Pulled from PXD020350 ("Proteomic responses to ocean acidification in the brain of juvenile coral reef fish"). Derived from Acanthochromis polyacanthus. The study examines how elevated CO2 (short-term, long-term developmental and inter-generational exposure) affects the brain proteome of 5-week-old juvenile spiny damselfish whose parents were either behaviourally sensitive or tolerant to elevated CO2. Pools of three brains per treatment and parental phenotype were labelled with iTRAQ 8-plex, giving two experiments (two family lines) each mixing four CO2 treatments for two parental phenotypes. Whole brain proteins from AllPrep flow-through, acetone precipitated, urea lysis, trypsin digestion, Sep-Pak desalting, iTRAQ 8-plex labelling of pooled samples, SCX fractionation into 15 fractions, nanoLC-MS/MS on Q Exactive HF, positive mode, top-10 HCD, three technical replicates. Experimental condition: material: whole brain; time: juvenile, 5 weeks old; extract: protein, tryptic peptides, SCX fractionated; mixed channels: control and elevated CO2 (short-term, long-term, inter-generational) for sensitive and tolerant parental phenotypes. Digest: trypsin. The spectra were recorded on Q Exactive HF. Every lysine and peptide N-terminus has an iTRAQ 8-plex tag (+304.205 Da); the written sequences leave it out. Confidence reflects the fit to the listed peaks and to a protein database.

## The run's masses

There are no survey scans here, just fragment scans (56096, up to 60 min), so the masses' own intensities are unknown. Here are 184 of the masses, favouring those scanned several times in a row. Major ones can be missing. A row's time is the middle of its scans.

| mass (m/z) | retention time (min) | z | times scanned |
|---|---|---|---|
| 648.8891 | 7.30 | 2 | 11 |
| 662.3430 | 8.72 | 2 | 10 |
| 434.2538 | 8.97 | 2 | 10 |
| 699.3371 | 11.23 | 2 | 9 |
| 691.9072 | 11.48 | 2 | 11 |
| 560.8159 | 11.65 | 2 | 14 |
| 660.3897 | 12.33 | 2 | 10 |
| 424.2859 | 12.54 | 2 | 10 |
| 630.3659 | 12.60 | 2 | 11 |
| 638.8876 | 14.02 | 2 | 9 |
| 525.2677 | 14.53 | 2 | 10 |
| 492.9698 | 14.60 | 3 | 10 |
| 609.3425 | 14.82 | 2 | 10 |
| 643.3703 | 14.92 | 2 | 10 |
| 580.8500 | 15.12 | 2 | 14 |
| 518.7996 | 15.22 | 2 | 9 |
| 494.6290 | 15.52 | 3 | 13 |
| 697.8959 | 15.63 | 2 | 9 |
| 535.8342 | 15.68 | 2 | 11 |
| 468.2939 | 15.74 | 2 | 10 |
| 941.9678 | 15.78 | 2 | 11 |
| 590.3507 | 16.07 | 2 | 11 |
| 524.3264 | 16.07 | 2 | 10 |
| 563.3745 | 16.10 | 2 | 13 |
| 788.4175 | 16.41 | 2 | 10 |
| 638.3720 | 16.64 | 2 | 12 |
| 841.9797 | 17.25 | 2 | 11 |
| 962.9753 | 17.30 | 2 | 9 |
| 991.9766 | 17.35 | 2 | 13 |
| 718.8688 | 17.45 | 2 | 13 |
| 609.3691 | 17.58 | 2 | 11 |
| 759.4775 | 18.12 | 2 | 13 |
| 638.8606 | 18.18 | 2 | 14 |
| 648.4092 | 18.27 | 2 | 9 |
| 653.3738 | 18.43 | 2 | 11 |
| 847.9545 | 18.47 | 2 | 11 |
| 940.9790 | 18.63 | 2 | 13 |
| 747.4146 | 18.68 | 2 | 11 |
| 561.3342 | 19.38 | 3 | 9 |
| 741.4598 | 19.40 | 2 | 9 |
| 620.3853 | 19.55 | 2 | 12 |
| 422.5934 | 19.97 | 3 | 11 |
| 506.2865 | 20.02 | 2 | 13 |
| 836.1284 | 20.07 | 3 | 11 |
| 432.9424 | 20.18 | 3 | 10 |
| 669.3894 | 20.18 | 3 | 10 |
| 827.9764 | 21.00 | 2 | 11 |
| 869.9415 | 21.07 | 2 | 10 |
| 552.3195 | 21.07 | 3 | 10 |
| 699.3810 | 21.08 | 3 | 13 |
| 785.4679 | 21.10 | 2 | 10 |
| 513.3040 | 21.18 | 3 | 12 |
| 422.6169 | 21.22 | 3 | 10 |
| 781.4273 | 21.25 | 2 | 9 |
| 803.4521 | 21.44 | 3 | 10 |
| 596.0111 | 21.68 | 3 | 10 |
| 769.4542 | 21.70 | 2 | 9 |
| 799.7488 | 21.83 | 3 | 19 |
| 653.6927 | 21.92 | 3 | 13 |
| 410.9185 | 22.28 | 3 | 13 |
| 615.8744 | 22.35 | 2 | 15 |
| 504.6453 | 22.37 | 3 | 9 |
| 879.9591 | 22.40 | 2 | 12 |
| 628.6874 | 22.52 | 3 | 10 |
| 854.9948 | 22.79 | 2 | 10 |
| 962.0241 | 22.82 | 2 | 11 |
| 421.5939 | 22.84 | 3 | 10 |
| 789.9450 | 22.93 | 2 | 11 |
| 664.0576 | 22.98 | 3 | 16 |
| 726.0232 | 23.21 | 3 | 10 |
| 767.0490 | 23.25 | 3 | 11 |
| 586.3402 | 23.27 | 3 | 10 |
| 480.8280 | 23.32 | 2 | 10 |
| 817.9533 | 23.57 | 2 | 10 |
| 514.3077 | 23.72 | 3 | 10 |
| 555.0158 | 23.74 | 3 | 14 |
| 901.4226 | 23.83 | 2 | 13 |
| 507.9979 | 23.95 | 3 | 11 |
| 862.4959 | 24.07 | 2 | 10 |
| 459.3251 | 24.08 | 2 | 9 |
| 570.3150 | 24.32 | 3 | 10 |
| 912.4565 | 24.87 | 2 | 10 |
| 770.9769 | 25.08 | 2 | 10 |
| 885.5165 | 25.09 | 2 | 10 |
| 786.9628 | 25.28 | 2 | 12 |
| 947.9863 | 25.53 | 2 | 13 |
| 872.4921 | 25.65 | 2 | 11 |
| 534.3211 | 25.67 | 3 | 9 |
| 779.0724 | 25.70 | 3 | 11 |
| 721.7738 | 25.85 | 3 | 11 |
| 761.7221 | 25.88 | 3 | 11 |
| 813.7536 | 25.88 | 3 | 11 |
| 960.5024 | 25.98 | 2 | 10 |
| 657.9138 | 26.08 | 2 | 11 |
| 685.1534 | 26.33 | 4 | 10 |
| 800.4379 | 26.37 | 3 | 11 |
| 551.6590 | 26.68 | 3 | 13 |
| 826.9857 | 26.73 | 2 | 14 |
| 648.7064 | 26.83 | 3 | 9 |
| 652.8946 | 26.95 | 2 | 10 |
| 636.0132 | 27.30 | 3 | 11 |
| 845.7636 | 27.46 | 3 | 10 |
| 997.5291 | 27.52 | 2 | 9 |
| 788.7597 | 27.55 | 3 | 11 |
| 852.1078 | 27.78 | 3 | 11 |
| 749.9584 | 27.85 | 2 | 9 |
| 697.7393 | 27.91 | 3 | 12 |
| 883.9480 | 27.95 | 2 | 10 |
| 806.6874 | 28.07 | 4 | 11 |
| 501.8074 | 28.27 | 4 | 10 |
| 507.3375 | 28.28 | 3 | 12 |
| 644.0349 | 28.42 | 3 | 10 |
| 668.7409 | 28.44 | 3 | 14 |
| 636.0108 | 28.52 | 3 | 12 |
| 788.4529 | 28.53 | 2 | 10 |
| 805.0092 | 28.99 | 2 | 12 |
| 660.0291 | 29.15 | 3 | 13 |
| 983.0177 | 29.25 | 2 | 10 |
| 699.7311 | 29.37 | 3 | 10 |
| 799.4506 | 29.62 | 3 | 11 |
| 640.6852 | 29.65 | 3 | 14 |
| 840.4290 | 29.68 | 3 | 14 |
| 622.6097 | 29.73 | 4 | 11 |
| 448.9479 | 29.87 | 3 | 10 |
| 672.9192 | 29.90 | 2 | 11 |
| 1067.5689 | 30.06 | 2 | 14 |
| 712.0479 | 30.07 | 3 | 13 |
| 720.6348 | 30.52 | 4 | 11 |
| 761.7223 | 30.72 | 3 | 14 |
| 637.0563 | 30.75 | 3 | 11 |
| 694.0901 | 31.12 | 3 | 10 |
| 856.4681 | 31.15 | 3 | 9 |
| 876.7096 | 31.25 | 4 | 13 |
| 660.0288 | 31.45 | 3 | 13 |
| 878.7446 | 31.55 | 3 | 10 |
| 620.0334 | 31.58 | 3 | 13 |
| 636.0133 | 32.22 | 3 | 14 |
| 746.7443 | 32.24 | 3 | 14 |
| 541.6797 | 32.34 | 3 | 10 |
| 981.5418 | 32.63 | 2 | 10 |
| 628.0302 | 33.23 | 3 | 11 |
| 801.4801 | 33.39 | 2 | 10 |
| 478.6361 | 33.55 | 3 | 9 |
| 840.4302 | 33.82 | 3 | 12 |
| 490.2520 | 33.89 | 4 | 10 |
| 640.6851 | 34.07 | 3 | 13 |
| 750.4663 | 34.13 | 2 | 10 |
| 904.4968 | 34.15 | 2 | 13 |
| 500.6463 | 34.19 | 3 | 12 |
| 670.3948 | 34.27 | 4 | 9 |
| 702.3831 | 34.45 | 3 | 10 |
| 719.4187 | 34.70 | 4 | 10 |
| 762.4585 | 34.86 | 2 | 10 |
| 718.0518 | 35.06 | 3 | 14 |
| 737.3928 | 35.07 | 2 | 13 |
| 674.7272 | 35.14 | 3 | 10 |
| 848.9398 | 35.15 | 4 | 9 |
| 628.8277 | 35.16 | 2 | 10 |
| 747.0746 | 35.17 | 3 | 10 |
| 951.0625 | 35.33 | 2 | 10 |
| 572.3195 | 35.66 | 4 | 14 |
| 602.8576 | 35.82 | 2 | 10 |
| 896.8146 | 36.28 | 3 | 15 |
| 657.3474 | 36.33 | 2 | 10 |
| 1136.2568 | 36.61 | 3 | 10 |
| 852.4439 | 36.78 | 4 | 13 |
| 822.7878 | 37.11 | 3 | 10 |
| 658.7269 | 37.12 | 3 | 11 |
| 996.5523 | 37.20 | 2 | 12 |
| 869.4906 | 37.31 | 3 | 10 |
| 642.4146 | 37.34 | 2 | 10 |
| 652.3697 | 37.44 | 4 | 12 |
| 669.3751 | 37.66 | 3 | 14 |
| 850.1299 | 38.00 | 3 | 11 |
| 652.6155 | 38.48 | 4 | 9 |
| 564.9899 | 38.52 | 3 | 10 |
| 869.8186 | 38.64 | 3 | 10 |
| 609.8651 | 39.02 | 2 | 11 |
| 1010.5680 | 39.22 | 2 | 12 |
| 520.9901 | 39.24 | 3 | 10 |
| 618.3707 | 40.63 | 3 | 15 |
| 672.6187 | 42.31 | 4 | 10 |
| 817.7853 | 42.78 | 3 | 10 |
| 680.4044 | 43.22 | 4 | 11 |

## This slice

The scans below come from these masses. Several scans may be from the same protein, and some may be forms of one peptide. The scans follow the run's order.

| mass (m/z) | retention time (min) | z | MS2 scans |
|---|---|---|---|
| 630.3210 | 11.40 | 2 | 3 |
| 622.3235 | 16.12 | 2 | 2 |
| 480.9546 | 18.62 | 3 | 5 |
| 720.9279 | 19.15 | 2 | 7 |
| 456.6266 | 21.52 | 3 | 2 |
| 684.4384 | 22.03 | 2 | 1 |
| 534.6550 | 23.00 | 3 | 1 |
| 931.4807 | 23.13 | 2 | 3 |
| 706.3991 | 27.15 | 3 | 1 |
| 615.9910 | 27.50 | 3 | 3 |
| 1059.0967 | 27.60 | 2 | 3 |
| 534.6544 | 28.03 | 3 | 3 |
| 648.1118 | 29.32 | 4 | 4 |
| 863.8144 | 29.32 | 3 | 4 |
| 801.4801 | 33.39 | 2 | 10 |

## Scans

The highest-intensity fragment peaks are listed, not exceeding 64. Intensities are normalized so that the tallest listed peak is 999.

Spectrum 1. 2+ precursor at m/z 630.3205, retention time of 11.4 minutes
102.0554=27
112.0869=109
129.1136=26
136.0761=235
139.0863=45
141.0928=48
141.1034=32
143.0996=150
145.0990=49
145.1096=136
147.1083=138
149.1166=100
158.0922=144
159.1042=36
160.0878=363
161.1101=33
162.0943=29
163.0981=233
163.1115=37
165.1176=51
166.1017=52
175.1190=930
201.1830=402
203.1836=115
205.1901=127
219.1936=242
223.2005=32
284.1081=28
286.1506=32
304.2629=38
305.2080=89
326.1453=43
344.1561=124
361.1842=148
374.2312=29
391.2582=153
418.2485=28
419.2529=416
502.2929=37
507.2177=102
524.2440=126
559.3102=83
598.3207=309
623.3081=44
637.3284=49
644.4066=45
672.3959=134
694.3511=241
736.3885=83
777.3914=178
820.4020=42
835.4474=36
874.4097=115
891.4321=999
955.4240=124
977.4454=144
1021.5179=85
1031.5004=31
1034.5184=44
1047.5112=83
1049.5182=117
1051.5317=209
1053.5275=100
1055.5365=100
Match: NM(ox)GLYGER
Match probability: 99%
Runners-up: none
Source protein: Aspartate aminotransferase (A0A3Q1GDW7)
Interpreted peaks: 102.0554 (Imm-E), 112.0869 (Imm-R-NH3), 129.1136 (Imm-R), 136.0761 (Imm-Y), 158.0922 (y1-NH3), 175.1190 (y1), 286.1506 (y2-H2O), 344.1561 (y3-NH3), 361.1842 (y3), 391.2582 (a1), 419.2529 (b1), 502.2929 (b2-CH4SO), 507.2177 (y4-NH3), 524.2440 (y4), 559.3102 (b3-CH4SO), 598.3207 (prec-CH4SO++), 623.3081 (b3), 637.3284 (y5), 672.3959 (b4-CH4SO), 694.3511 (y6), 736.3885 (b4), 777.3914 (y7-CH4SO), 1021.5179 (b7-CH4SO)

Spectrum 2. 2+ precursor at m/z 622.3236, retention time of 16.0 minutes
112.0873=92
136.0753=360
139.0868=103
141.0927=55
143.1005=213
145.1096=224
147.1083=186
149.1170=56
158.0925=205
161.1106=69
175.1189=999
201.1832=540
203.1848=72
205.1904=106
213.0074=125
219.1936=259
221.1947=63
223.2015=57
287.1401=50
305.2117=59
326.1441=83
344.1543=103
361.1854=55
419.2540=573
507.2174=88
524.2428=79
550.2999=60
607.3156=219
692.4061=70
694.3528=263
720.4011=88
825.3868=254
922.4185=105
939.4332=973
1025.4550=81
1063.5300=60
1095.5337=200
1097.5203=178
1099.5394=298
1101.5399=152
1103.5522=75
Against scan 1, the neutral mass is about 15.99 Da lighter. Recurring here: scan 1's b1, y1, y3, y4 and y6. Moved by the same mass: that scan's b3 to 607.3156, b4 to 720.4011.
Match: NMGLYGER
Match probability: 99%
Runners-up: none
Source protein: Aspartate aminotransferase (A0A3Q1GDW7)
Interpreted peaks: 112.0873 (Imm-R-NH3), 136.0753 (Imm-Y), 158.0925 (y1-NH3), 175.1189 (y1), 287.1401 (y2-NH3), 305.2117 (whole tag), 344.1543 (y3-NH3), 361.1854 (y3), 419.2540 (b1), 507.2174 (y4-NH3), 524.2428 (y4), 550.2999 (b2), 607.3156 (b3), 692.4061 (a4), 694.3528 (y6), 720.4011 (b4), 825.3868 (y7)

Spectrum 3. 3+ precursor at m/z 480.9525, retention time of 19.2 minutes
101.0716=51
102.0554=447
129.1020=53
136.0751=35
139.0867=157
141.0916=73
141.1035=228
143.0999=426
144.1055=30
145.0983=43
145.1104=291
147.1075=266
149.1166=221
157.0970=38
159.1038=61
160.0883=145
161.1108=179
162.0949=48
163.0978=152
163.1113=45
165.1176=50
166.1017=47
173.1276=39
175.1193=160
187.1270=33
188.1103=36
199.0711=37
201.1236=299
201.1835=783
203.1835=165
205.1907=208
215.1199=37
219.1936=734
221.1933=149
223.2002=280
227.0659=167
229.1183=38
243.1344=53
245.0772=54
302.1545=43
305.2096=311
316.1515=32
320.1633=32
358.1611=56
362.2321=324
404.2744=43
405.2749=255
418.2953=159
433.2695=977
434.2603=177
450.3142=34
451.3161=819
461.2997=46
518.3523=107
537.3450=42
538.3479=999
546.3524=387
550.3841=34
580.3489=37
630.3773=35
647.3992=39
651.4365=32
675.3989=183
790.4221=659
Match: GALEDISK
Match probability: 99%
Runners-up: none
Source protein: Aspartate aminotransferase (A0A3Q1GDW7)
Interpreted peaks: 102.0554 (Imm-E), 305.2096 (whole tag), 316.1515 (DIS internal), 358.1611 (LED internal), 362.2321 (b1), 405.2749 (a2), 433.2695 (b2), 451.3161 (y1), 538.3479 (y2), 546.3524 (b3), 647.3992 (a4), 651.4365 (y3), 675.3989 (b4), 790.4221 (b5)

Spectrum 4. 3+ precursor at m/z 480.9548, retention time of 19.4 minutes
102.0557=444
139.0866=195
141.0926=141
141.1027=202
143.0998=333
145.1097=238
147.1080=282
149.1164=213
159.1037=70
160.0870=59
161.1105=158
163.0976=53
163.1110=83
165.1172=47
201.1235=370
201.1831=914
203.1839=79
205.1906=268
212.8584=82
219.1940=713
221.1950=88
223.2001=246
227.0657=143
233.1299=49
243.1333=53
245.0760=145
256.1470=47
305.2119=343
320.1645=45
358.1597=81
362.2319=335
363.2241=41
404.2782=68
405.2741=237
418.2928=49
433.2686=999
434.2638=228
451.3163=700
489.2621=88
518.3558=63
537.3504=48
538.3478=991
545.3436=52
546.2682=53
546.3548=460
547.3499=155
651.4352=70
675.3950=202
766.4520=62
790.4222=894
Same precursor as scan 3 and at about the same time. Shared peaks include that scan's b1, b2, b3, b4, b5, y1, y2 and y3.
Match: GALEDISK
Match probability: 99%
Runners-up: none
Source protein: Aspartate aminotransferase (A0A3Q1GDW7)
Interpreted peaks: 102.0557 (Imm-E), 201.1235 (IS internal), 227.0657 (ED-H2O internal), 243.1333 (LE internal), 245.0760 (ED internal), 305.2119 (whole tag), 358.1597 (LED internal), 362.2319 (b1), 405.2741 (a2), 433.2686 (b2), 451.3163 (y1), 518.3558 (a3), 538.3478 (y2), 546.3548 (b3), 651.4352 (y3), 675.3950 (b4), 766.4520 (y4), 790.4222 (b5)

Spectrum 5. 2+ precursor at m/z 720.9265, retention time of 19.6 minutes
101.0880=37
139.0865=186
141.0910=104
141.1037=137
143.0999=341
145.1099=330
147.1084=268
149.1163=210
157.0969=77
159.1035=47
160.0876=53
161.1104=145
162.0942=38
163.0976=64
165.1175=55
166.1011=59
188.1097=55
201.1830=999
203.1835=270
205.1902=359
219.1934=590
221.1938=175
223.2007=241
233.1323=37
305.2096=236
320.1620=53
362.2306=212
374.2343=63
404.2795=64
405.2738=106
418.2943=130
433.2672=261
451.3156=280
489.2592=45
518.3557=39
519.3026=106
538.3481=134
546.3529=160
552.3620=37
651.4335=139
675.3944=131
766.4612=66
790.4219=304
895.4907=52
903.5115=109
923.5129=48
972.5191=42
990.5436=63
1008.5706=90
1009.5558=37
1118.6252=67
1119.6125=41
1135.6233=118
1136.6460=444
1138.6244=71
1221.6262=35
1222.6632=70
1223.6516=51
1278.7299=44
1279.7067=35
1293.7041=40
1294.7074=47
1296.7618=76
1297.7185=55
Same neutral mass as scan 3, at another charge and at about the same time. Shared peaks include that scan's b1, b2, b3, b4, b5, y1, y2 and y3.
Match: GALEDISK
Match probability: 99%
Runners-up: none
Source protein: Aspartate aminotransferase (A0A3Q1GDW7)
Interpreted peaks: 305.2096 (whole tag), 362.2306 (b1), 405.2738 (a2), 433.2672 (b2), 451.3156 (y1), 518.3557 (a3), 538.3481 (y2), 546.3529 (b3), 651.4335 (y3), 675.3944 (b4), 766.4612 (y4), 790.4219 (b5), 895.4907 (y5), 903.5115 (b6), 972.5191 (b7-H2O), 990.5436 (b7), 1008.5706 (y6)

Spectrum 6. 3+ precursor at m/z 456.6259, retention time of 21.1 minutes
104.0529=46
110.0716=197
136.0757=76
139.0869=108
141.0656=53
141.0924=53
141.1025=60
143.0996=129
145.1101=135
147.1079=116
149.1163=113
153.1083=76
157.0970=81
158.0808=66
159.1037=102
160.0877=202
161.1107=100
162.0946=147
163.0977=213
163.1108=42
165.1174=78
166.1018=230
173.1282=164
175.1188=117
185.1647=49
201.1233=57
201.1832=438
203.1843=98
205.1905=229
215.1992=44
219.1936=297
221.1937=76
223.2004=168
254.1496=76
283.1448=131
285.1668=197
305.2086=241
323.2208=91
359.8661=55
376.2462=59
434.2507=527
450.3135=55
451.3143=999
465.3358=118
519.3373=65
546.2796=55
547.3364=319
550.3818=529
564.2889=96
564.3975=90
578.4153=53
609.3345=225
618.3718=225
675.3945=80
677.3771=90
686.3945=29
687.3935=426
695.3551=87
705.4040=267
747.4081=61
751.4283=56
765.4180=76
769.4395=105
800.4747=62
Match: EIASIVK
Match probability: 98%
Runners-up: none
Source protein: Aspartate aminotransferase (A0A3Q1GDW7)
Interpreted peaks: 305.2086 (whole tag), 434.2507 (b1), 451.3143 (y1), 519.3373 (a2), 547.3364 (b2), 550.3818 (y2), 618.3718 (b3), 687.3935 (b4-H2O), 705.4040 (b4), 800.4747 (b5-H2O)

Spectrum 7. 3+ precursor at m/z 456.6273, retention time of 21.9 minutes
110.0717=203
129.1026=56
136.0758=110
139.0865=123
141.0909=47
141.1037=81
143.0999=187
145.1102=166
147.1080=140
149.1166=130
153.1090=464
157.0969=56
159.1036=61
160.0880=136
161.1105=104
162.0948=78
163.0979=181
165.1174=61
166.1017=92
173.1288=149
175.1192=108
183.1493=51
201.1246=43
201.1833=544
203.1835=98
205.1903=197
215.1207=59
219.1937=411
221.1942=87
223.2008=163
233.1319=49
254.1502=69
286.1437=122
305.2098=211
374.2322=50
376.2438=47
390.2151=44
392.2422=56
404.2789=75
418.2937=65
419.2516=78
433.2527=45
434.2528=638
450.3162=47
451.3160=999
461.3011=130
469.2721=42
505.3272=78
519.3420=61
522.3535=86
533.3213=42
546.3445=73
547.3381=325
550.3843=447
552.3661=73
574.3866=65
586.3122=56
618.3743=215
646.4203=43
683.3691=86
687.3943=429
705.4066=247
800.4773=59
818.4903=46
The same precursor as scan 6. The peaks in common include that scan's b1, b2, b3, b4, y1 and y2.
Match: EIASIVK
Match probability: 98%
Runners-up: none
Source protein: Aspartate aminotransferase (A0A3Q1GDW7)
Interpreted peaks: 305.2098 (whole tag), 434.2528 (b1), 451.3160 (y1), 519.3420 (a2), 547.3381 (b2), 550.3843 (y2), 618.3743 (b3), 687.3943 (b4-H2O), 705.4066 (b4), 800.4773 (b5-H2O), 818.4903 (b5)

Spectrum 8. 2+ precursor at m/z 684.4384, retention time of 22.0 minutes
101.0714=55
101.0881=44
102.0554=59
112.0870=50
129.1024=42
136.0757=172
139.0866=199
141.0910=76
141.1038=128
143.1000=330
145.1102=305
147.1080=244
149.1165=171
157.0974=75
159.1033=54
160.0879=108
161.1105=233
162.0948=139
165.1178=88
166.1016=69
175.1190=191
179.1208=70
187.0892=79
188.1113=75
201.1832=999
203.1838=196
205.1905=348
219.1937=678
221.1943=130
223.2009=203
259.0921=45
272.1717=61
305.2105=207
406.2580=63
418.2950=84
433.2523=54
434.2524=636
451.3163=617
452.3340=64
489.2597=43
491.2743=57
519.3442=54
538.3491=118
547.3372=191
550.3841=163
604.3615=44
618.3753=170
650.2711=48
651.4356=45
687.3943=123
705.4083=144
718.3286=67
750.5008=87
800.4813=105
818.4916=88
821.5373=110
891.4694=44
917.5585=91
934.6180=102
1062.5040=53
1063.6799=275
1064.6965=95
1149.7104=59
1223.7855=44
The same neutral mass as scan 7, at another charge and at about the same time. The peaks in common include that scan's b1, b2, b3, b4, b5, y1 and y2.
Match: EIASIVK
Match probability: 98%
Runners-up: none
Source protein: Aspartate aminotransferase (A0A3Q1GDW7)
Interpreted peaks: 102.0554 (Imm-E), 305.2105 (whole tag), 406.2580 (a1), 434.2524 (b1), 451.3163 (y1), 519.3442 (a2), 547.3372 (b2), 550.3841 (y2), 618.3753 (b3), 687.3943 (b4-H2O), 705.4083 (b4), 750.5008 (y4), 800.4813 (b5-H2O), 818.4916 (b5), 821.5373 (y5), 917.5585 (b6), 934.6180 (y6)

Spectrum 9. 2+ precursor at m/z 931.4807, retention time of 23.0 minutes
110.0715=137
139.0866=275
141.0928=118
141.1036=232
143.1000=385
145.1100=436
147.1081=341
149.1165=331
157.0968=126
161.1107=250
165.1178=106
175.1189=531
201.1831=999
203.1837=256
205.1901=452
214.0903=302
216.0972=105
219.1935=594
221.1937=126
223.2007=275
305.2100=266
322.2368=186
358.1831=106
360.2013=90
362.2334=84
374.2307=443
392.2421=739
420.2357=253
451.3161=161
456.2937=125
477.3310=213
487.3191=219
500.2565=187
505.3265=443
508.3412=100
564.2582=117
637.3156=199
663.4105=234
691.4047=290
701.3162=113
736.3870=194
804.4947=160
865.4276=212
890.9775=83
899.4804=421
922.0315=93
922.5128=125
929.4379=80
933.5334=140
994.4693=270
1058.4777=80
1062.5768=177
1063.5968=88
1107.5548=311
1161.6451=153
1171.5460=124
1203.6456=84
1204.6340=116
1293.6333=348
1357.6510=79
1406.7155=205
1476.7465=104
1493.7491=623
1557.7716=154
Match: SLWLEEVHGM(ox)ANR
Match probability: 99%
Runners-up: none
Source protein: Aspartate aminotransferase (A0A3Q1GDW7)
Interpreted peaks: 110.0715 (Imm-H), 175.1189 (y1), 305.2100 (whole tag), 360.2013 (y3), 392.2421 (b1), 477.3310 (a2), 487.3191 (b2-H2O), 500.2565 (y5-CH4SO), 505.3265 (b2), 564.2582 (y5), 637.3156 (y6-CH4SO), 663.4105 (a3), 691.4047 (b3), 701.3162 (y6), 736.3870 (y7-CH4SO), 804.4947 (b4), 865.4276 (y8-CH4SO), 899.4804 (prec-CH4SO++), 929.4379 (y8), 933.5334 (b5), 994.4693 (y9-CH4SO), 1058.4777 (y9), 1062.5768 (b6), 1107.5548 (y10-CH4SO), 1161.6451 (b7), 1171.5460 (y10), 1293.6333 (y11-CH4SO), 1357.6510 (y11), 1406.7155 (y12-CH4SO)

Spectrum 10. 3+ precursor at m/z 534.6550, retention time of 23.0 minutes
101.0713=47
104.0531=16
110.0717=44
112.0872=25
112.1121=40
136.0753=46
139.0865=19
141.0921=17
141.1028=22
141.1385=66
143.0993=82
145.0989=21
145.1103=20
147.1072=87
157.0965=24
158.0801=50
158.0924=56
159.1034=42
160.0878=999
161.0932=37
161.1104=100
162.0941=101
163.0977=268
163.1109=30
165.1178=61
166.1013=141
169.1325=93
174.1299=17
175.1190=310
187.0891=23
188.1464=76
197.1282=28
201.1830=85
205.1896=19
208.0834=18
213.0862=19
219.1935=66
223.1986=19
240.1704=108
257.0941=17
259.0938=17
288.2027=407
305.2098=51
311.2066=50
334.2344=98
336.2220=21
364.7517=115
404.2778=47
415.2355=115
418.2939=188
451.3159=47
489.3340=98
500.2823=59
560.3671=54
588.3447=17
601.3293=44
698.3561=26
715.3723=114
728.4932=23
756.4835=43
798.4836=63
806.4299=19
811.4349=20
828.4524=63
Match: IAATILNTPDLR
Match probability: 99%
Runners-up: none
Source protein: Aspartate aminotransferase (A0A3Q1GDW7)
Interpreted peaks: 112.0872 (Imm-R-NH3), 158.0924 (y1-NH3), 175.1190 (y1), 288.2027 (y2), 305.2098 (whole tag), 418.2939 (b1), 489.3340 (b2), 500.2823 (y4), 560.3671 (b3), 601.3293 (y5), 715.3723 (y6), 756.4835 (b5-H2O), 811.4349 (y7-NH3), 828.4524 (y7)

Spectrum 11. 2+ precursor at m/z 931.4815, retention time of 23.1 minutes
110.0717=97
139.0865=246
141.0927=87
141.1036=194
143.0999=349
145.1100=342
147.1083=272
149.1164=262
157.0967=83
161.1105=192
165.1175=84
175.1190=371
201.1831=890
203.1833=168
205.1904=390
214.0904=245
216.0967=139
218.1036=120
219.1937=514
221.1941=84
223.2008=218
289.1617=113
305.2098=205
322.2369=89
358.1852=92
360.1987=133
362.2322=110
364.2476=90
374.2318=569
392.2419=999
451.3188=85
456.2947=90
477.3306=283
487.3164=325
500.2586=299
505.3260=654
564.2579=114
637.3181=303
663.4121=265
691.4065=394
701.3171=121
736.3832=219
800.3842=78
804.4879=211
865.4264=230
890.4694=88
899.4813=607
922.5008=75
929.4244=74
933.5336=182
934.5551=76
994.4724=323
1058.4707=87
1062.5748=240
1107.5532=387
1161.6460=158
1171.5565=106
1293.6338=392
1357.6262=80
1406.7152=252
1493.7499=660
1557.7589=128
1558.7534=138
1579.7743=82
The same precursor as scan 9 and at about the same time. Recurring here: that scan's y1, y3, y5, y6, y8, y9, y10 and y11.
Match: SLWLEEVHGM(ox)ANR
Match probability: 99%
Runners-up: none
Source protein: Aspartate aminotransferase (A0A3Q1GDW7)
Interpreted peaks: 110.0717 (Imm-H), 175.1190 (y1), 289.1617 (y2), 305.2098 (whole tag), 360.1987 (y3), 364.2476 (a1), 392.2419 (b1), 477.3306 (a2), 487.3164 (b2-H2O), 500.2586 (y5-CH4SO), 505.3260 (b2), 564.2579 (y5), 637.3181 (y6-CH4SO), 663.4121 (a3), 691.4065 (b3), 701.3171 (y6), 736.3832 (y7-CH4SO), 800.3842 (y7), 804.4879 (b4), 865.4264 (y8-CH4SO), 899.4813 (prec-CH4SO++), 929.4244 (y8), 933.5336 (b5), 994.4724 (y9-CH4SO), 1058.4707 (y9), 1062.5748 (b6), 1107.5532 (y10-CH4SO), 1161.6460 (b7), 1171.5565 (y10), 1293.6338 (y11-CH4SO), 1357.6262 (y11), 1406.7152 (y12-CH4SO)

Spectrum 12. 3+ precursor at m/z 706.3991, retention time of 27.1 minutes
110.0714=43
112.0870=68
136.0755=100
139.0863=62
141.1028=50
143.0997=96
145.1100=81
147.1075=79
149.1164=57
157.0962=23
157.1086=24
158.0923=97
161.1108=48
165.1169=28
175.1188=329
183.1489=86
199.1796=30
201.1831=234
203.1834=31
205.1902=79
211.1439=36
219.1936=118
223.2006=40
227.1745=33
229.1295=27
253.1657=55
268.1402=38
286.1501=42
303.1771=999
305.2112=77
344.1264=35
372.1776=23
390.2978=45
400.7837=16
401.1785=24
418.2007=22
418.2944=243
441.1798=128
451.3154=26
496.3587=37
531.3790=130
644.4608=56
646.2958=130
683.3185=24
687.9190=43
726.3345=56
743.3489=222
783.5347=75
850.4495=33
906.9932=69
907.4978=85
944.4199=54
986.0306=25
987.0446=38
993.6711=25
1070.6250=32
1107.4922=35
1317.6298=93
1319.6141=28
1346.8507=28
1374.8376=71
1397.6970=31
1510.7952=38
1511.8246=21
Match: ILIRPIYSNPPMN(deam)GAR
Match probability: 99%
Runners-up: none
Source protein: Aspartate aminotransferase (A0A3Q1GDW7)
Interpreted peaks: 112.0870 (Imm-R-NH3), 136.0755 (Imm-Y), 157.1086 (y1-H2O), 158.0923 (y1-NH3), 175.1188 (y1), 183.1489 (PI-CO internal), 199.1796 (LI-CO internal), 211.1439 (PI internal), 227.1745 (LI internal), 229.1295 (y2-NH3), 286.1501 (y3-NH3), 303.1771 (y3), 305.2112 (whole tag), 344.1264 (PMN(deam) internal), 372.1776 (y7++), 390.2978 (a1), 400.7837 (b4++), 401.1785 (y4-NH3), 418.2007 (y4), 418.2944 (b1), 441.1798 (PPMN(deam) internal), 531.3790 (b2), 644.4608 (b3), 646.2958 (y6), 687.9190 (b9++), 743.3489 (y7), 783.5347 (b4-NH3), 850.4495 (y15++), 944.4199 (y9), 993.6711 (b6-NH3), 1107.4922 (y10), 1317.6298 (y12), 1346.8507 (a9), 1374.8376 (b9)

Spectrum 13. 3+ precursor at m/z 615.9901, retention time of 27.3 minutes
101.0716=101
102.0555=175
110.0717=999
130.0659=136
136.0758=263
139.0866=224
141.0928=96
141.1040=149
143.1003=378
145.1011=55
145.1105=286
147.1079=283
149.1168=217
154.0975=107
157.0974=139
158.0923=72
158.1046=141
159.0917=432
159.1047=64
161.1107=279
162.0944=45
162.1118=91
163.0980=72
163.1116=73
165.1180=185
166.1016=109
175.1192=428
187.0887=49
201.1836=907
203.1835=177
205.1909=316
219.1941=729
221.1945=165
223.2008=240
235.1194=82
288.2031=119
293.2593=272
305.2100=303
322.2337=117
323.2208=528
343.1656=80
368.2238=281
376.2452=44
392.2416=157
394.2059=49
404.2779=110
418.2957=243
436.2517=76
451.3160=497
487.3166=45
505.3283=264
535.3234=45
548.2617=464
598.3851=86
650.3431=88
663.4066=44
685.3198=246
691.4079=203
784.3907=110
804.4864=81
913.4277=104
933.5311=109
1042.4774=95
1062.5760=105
Compared with scan 9, this peptide measures about 16.00 Da lighter. Recurring here: scan 9's b1, b2, b3, b4, b5, b6 and y1. Moved by the same mass: that scan's y5 to 548.2617, y6 to 685.3198, y8 to 913.4277, y9 to 1042.4774.
Match: SLWLEEVHGMANR
Match probability: 99%
Runners-up: none
Source protein: Aspartate aminotransferase (A0A3Q1GDW7)
Interpreted peaks: 102.0555 (Imm-E), 110.0717 (Imm-H), 158.0923 (y1-NH3), 159.0917 (Imm-W), 175.1192 (y1), 305.2100 (whole tag), 343.1656 (y6++), 392.2416 (b1), 487.3166 (b2-H2O), 505.3283 (b2), 548.2617 (y5), 663.4066 (a3), 685.3198 (y6), 691.4079 (b3), 784.3907 (y7), 804.4864 (b4), 913.4277 (y8), 933.5311 (b5), 1042.4774 (y9), 1062.5760 (b6)

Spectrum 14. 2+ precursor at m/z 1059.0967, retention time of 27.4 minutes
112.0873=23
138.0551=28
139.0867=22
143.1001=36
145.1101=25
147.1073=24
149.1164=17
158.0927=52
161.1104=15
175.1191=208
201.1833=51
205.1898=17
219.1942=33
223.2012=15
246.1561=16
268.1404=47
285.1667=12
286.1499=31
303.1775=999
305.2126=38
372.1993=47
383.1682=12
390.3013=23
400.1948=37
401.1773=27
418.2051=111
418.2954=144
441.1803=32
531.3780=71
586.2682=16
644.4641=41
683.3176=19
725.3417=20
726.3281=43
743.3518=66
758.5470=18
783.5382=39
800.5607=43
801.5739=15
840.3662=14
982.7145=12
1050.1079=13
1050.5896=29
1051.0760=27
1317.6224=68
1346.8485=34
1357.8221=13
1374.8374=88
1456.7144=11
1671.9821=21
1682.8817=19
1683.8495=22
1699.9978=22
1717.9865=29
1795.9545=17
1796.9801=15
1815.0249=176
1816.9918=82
Same neutral mass as scan 12, in a different charge state and at about the same time. Recurring here: that scan's b2, b3, b9, y1, y3, y4, y7 and y12.
Match: ILIRPIYSNPPMN(deam)GAR
Match probability: 99%
Runners-up: none
Source protein: Aspartate aminotransferase (A0A3Q1GDW7)
Interpreted peaks: 112.0873 (Imm-R-NH3), 158.0927 (y1-NH3), 175.1191 (y1), 246.1561 (y2), 285.1667 (y3-H2O), 286.1499 (y3-NH3), 303.1775 (y3), 305.2126 (whole tag), 390.3013 (a1), 400.1948 (y4-H2O), 401.1773 (y4-NH3), 418.2051 (y4), 418.2954 (b1), 441.1803 (PPMN(deam) internal), 531.3780 (b2), 644.4641 (b3), 726.3281 (y7-NH3), 743.3518 (y7), 783.5382 (b4-NH3), 800.5607 (b4), 840.3662 (y8-NH3), 1050.5896 (prec-NH3++), 1317.6224 (y12), 1346.8485 (a9), 1357.8221 (b9-NH3), 1374.8374 (b9), 1456.7144 (y13-NH3), 1671.9821 (a12), 1682.8817 (y15-NH3), 1699.9978 (b12), 1796.9801 (b13-H2O), 1815.0249 (b13)

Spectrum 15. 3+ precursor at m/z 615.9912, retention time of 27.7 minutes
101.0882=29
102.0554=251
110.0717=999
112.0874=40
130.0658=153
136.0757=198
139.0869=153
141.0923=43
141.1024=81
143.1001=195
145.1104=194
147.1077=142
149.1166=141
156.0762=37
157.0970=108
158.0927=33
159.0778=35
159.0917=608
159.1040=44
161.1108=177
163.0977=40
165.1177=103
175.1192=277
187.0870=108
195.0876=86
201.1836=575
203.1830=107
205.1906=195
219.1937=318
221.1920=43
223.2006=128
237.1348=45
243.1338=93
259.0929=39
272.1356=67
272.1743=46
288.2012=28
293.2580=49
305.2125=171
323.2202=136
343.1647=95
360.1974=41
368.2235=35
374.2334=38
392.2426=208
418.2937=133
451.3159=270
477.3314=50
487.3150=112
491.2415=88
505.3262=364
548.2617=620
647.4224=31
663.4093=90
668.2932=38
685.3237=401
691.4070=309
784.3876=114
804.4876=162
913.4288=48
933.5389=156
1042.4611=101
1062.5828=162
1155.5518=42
The same precursor as scan 13 and at about the same time. Shared peaks include scan 13's b6, y1, y5, y6, y6++, y7, y8 and y9.
Match: SLWLEEVHGMANR
Match probability: 99%
Runners-up: none
Source protein: Aspartate aminotransferase (A0A3Q1GDW7)
Interpreted peaks: 102.0554 (Imm-E), 110.0717 (Imm-H), 112.0874 (Imm-R-NH3), 158.0927 (y1-NH3), 159.0917 (Imm-W), 175.1192 (y1), 195.0876 (HG internal), 237.1348 (VH internal), 243.1338 (LE internal), 259.0929 (EE internal), 272.1356 (y2-NH3), 305.2125 (whole tag), 343.1647 (y6++), 360.1974 (y3), 392.2426 (b1), 477.3314 (a2), 487.3150 (b2-H2O), 491.2415 (y4), 505.3262 (b2), 548.2617 (y5), 663.4093 (a3), 668.2932 (y6-NH3), 685.3237 (y6), 691.4070 (b3), 784.3876 (y7), 804.4876 (b4), 913.4288 (y8), 933.5389 (b5), 1042.4611 (y9), 1062.5828 (b6), 1155.5518 (y10)

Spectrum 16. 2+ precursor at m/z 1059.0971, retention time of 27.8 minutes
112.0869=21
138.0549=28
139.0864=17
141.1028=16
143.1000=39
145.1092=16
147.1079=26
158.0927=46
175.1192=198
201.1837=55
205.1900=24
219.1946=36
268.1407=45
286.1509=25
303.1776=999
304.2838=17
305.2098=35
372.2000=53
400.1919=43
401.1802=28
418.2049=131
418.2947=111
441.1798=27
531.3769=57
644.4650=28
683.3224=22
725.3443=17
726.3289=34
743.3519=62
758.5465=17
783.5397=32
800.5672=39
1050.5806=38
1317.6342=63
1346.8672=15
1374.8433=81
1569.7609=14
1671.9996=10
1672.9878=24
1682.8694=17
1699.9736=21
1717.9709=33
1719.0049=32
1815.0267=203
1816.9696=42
The same precursor as scan 14 and at about the same time. Recurring here: scan 14's b4, b9, b13, y1, y3, y4, y7 and y12.
Match: ILIRPIYSNPPMN(deam)GAR
Match probability: 99%
Runners-up: none
Source protein: Aspartate aminotransferase (A0A3Q1GDW7)
Interpreted peaks: 112.0869 (Imm-R-NH3), 158.0927 (y1-NH3), 175.1192 (y1), 286.1509 (y3-NH3), 303.1776 (y3), 400.1919 (y4-H2O), 401.1802 (y4-NH3), 418.2049 (y4), 418.2947 (b1), 441.1798 (PPMN(deam) internal), 531.3769 (b2), 644.4650 (b3), 726.3289 (y7-NH3), 743.3519 (y7), 783.5397 (b4-NH3), 800.5672 (b4), 1050.5806 (prec-NH3++), 1317.6342 (y12), 1374.8433 (b9), 1682.8694 (y15-NH3), 1815.0267 (b13)

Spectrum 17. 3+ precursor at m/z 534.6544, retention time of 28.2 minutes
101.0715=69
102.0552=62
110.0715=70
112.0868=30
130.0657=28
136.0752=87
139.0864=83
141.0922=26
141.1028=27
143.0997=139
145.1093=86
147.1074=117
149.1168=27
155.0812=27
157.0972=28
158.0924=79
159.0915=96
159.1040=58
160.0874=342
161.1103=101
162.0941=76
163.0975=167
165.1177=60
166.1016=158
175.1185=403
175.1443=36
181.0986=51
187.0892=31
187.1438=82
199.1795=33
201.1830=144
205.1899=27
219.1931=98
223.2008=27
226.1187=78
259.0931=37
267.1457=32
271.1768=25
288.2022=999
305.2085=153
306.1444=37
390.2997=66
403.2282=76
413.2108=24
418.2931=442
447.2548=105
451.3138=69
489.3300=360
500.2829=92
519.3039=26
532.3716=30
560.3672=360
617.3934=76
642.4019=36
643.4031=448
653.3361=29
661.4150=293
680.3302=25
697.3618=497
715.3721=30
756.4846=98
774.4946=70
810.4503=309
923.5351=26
The same precursor as scan 10, but 5 min later. The peaks in common include that scan's b1, b2, b3, y1, y2, y4 and y6.
Match: IAATILNTPDLR
Match probability: 99%
Runners-up: none
Source protein: Aspartate aminotransferase (A0A3Q1GDW7)
Interpreted peaks: 112.0868 (Imm-R-NH3), 158.0924 (y1-NH3), 175.1185 (y1), 271.1768 (y2-NH3), 288.2022 (y2), 305.2085 (whole tag), 390.2997 (a1), 403.2282 (y3), 418.2931 (b1), 489.3300 (b2), 500.2829 (y4), 532.3716 (a3), 560.3672 (b3), 643.4031 (b4-H2O), 661.4150 (b4), 697.3618 (y6-H2O), 715.3721 (y6), 756.4846 (b5-H2O), 774.4946 (b5), 810.4503 (y7-H2O), 923.5351 (y8-H2O)

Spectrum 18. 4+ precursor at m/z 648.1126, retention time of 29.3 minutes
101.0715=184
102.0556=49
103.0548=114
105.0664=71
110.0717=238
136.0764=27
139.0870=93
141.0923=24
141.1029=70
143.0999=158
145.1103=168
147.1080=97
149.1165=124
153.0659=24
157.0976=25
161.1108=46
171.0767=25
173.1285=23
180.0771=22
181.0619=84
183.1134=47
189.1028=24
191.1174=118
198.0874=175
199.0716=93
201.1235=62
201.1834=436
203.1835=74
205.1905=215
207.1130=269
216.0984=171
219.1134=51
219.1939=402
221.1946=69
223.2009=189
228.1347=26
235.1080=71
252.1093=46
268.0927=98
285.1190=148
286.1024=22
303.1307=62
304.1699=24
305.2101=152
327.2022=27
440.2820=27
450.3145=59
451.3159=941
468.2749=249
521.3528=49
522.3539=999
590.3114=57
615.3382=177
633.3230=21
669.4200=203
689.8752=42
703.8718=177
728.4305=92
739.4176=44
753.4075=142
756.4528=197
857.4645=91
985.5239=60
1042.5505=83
Match: YFIEQGHNIVLSQSFAK
Match probability: 99%
Runners-up: none
Source protein: Aspartate aminotransferase (A0A3Q1GDW7)
Interpreted peaks: 101.0715 (Imm-Q), 102.0556 (Imm-E), 110.0717 (Imm-H), 136.0764 (Imm-Y), 173.1285 (LS-CO internal), 183.1134 (LS-H2O internal), 191.1174 (FA-CO internal), 198.0874 (SQ-H2O internal), 201.1235 (LS internal), 207.1130 (SF-CO internal), 216.0984 (SQ internal), 219.1134 (FA internal), 228.1347 (NI internal), 235.1080 (SF internal), 252.1093 (HN internal), 285.1190 (SQS-H2O internal), 303.1307 (SQS internal), 305.2101 (whole tag), 327.2022 (NIV internal), 440.2820 (a1), 451.3159 (y1), 468.2749 (b1), 522.3539 (y2), 590.3114 (b7++), 615.3382 (b2), 669.4200 (y3), 703.8718 (b9++), 728.4305 (b3), 739.4176 (y4-NH3), 753.4075 (b10++), 756.4528 (y4), 857.4645 (b4), 985.5239 (b5), 1042.5505 (b6)

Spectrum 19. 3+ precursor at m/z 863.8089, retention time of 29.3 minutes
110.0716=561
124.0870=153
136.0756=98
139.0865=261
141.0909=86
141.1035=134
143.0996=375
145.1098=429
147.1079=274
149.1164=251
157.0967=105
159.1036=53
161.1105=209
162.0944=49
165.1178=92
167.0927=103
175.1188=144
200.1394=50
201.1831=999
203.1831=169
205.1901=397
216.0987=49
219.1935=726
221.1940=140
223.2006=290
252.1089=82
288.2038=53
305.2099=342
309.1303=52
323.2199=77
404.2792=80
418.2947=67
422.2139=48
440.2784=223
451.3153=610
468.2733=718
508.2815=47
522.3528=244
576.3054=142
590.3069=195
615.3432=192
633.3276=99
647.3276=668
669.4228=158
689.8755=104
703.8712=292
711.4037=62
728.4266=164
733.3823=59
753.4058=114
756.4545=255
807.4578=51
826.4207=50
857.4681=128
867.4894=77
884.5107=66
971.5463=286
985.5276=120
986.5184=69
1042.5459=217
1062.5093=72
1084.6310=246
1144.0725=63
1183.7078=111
The same neutral mass as scan 18, in a different charge state and at about the same time. Recurring here: that scan's b6, b7++, b9++, b10++, y1, y2, y3 and y4.
Match: YFIEQGHNIVLSQSFAK
Match probability: 99%
Runners-up: none
Source protein: Aspartate aminotransferase (A0A3Q1GDW7)
Interpreted peaks: 110.0716 (Imm-H), 136.0756 (Imm-Y), 216.0987 (SQ internal), 252.1089 (HN internal), 305.2099 (whole tag), 309.1303 (GHN internal), 422.2139 (GHNI internal), 440.2784 (a1), 451.3153 (y1), 468.2733 (b1), 522.3528 (y2), 590.3069 (b7++), 615.3432 (b2), 647.3276 (b8++), 669.4228 (y3), 703.8712 (b9++), 728.4266 (b3), 753.4058 (b10++), 756.4545 (y4), 857.4681 (b4), 867.4894 (y5-NH3), 884.5107 (y5), 971.5463 (y6), 985.5276 (b5), 1042.5459 (b6), 1084.6310 (y7), 1183.7078 (y8)

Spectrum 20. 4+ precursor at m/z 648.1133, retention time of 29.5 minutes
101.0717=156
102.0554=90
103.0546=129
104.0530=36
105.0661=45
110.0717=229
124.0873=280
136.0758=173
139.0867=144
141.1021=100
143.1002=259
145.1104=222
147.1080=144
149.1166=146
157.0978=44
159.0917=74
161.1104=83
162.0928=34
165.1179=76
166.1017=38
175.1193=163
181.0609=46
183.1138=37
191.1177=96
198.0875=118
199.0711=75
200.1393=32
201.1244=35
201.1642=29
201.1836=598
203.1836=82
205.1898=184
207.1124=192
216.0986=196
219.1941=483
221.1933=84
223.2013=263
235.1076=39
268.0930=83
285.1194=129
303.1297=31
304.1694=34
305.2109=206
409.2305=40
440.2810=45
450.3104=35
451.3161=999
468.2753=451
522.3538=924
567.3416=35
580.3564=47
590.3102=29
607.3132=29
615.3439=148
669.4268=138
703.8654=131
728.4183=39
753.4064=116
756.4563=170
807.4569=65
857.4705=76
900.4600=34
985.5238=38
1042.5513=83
The same precursor as scan 18 and at about the same time. Shared peaks include scan 18's b6, b7++, b9++, b10++, y1, y2, y3 and y4.
Match: YFIEQGHNIVLSQSFAK
Match probability: 99%
Runners-up: none
Source protein: Aspartate aminotransferase (A0A3Q1GDW7)
Interpreted peaks: 101.0717 (Imm-Q), 102.0554 (Imm-E), 110.0717 (Imm-H), 136.0758 (Imm-Y), 183.1138 (LS-H2O internal), 198.0875 (SQ-H2O internal), 201.1244 (LS internal), 207.1124 (SF-CO internal), 216.0986 (SQ internal), 235.1076 (SF internal), 285.1194 (SQS-H2O internal), 303.1297 (SQS internal), 305.2109 (whole tag), 440.2810 (a1), 451.3161 (y1), 468.2753 (b1), 522.3538 (y2), 590.3102 (b7++), 615.3439 (b2), 669.4268 (y3), 703.8654 (b9++), 728.4183 (b3), 753.4064 (b10++), 756.4563 (y4), 857.4705 (b4), 985.5238 (b5), 1042.5513 (b6)

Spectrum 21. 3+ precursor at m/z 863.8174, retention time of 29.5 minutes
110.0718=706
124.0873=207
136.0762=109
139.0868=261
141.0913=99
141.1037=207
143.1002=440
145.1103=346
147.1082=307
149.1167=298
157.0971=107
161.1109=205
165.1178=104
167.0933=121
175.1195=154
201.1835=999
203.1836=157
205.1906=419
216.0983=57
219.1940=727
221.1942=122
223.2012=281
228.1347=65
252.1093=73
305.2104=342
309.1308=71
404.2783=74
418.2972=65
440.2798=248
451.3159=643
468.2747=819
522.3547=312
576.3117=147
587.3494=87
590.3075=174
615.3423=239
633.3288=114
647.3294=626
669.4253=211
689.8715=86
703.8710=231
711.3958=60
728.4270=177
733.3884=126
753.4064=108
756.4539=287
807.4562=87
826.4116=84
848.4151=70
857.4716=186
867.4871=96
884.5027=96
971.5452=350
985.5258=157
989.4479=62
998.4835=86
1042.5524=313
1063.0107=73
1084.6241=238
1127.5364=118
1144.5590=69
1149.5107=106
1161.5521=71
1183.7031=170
Same neutral mass as scan 20, at another charge and at about the same time. Shared peaks include that scan's b6, b7++, b9++, b10++, y1, y2, y3 and y4.
Match: YFIEQGHNIVLSQSFAK
Match probability: 99%
Runners-up: none
Source protein: Aspartate aminotransferase (A0A3Q1GDW7)
Interpreted peaks: 110.0718 (Imm-H), 136.0762 (Imm-Y), 216.0983 (SQ internal), 228.1347 (NI internal), 252.1093 (HN internal), 305.2104 (whole tag), 309.1308 (GHN internal), 440.2798 (a1), 451.3159 (y1), 468.2747 (b1), 522.3547 (y2), 587.3494 (a2), 590.3075 (b7++), 615.3423 (b2), 647.3294 (b8++), 669.4253 (y3), 703.8710 (b9++), 728.4270 (b3), 753.4064 (b10++), 756.4539 (y4), 857.4716 (b4), 867.4871 (y5-NH3), 884.5027 (y5), 971.5452 (y6), 985.5258 (b5), 1042.5524 (b6), 1084.6241 (y7), 1183.7031 (y8)

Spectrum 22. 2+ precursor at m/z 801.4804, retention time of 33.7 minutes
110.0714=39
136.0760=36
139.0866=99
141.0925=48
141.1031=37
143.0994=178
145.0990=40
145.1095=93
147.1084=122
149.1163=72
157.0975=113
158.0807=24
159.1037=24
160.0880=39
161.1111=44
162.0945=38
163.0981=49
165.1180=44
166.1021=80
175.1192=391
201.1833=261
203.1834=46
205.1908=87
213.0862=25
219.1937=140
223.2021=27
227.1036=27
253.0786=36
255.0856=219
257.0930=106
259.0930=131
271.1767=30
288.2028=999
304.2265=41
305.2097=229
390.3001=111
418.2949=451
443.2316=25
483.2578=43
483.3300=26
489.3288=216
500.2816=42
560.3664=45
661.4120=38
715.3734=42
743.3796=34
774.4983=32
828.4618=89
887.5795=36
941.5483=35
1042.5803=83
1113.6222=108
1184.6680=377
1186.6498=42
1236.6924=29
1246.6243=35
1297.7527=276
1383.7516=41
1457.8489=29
Same neutral mass as scan 10, at another charge, but 11 min later. Shared peaks include scan 10's b1, b2, b3, y1, y2, y4, y6 and y7.
Match: IAATILNTPDLR
Match probability: 99%
Runners-up: none
Source protein: Aspartate aminotransferase (A0A3Q1GDW7)
Interpreted peaks: 175.1192 (y1), 213.0862 (PD internal), 271.1767 (y2-NH3), 288.2028 (y2), 305.2097 (whole tag), 390.3001 (a1), 418.2949 (b1), 483.2578 (y4-NH3), 489.3288 (b2), 500.2816 (y4), 560.3664 (b3), 661.4120 (b4), 715.3734 (y6), 774.4983 (b5), 828.4618 (y7), 887.5795 (b6), 941.5483 (y8), 1042.5803 (y9), 1113.6222 (y10), 1184.6680 (y11), 1297.7527 (b10-NH3)

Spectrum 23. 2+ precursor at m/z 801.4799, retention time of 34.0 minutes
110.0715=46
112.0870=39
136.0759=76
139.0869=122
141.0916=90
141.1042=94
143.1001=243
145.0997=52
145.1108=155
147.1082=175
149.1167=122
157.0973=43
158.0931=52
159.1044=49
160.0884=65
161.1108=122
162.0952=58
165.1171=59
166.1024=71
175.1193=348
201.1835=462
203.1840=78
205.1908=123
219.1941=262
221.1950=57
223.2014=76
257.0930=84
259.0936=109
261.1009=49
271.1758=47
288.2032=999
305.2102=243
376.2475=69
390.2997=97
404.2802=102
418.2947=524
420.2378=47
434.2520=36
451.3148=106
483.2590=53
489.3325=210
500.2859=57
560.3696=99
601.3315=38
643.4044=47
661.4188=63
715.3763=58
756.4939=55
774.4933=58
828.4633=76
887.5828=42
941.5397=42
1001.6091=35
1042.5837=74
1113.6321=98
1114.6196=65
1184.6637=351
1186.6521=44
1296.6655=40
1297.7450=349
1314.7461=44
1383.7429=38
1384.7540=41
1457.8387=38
Same precursor as scan 22 and at about the same time. Shared peaks include that scan's y2, y4, y6, y7, y8, y9, y10 and y11.
Match: IAATILNTPDLR
Match probability: 99%
Runners-up: none
Source protein: Aspartate aminotransferase (A0A3Q1GDW7)
Interpreted peaks: 112.0870 (Imm-R-NH3), 158.0931 (y1-NH3), 175.1193 (y1), 271.1758 (y2-NH3), 288.2032 (y2), 305.2102 (whole tag), 390.2997 (a1), 418.2947 (b1), 483.2590 (y4-NH3), 489.3325 (b2), 500.2859 (y4), 560.3696 (b3), 601.3315 (y5), 643.4044 (b4-H2O), 661.4188 (b4), 715.3763 (y6), 756.4939 (b5-H2O), 774.4933 (b5), 828.4633 (y7), 887.5828 (b6), 941.5397 (y8), 1042.5837 (y9), 1113.6321 (y10), 1184.6637 (y11), 1297.7450 (b10-NH3), 1314.7461 (b10)

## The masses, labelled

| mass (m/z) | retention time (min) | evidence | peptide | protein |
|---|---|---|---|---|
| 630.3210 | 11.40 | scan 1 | NM(ox)GLYGER | Aspartate aminotransferase (A0A3Q1GDW7) |
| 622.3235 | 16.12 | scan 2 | NMGLYGER | Aspartate aminotransferase (A0A3Q1GDW7) |
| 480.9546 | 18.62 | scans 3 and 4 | GALEDISK | Aspartate aminotransferase (A0A3Q1GDW7) |
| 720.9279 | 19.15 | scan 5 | GALEDISK | Aspartate aminotransferase (A0A3Q1GDW7) |
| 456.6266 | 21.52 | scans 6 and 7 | EIASIVK | Aspartate aminotransferase (A0A3Q1GDW7) |
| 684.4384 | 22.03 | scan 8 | EIASIVK | Aspartate aminotransferase (A0A3Q1GDW7) |
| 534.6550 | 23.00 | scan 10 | IAATILNTPDLR | Aspartate aminotransferase (A0A3Q1GDW7) |
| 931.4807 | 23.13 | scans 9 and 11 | SLWLEEVHGM(ox)ANR | Aspartate aminotransferase (A0A3Q1GDW7) |
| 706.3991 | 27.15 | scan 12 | ILIRPIYSNPPMN(deam)GAR | Aspartate aminotransferase (A0A3Q1GDW7) |
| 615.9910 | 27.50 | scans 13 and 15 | SLWLEEVHGMANR | Aspartate aminotransferase (A0A3Q1GDW7) |
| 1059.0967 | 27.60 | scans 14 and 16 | ILIRPIYSNPPMN(deam)GAR | Aspartate aminotransferase (A0A3Q1GDW7) |
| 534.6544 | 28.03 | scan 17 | IAATILNTPDLR | Aspartate aminotransferase (A0A3Q1GDW7) |
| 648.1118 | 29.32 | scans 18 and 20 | YFIEQGHNIVLSQSFAK | Aspartate aminotransferase (A0A3Q1GDW7) |
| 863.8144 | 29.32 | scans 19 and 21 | YFIEQGHNIVLSQSFAK | Aspartate aminotransferase (A0A3Q1GDW7) |
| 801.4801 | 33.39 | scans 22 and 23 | IAATILNTPDLR | Aspartate aminotransferase (A0A3Q1GDW7) |

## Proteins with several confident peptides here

- Scans 1, 2, 3, 4, 5, 6, 7, 8, 9, 10, 11, 12, 13, 14, 15, 16, 17, 18, 19, 20, 21, 22 and 23: 7 peptides of Aspartate aminotransferase (A0A3Q1GDW7). These scans cover residues 191-198, 226-232, 261-285 and 308-348 of its 428 residues.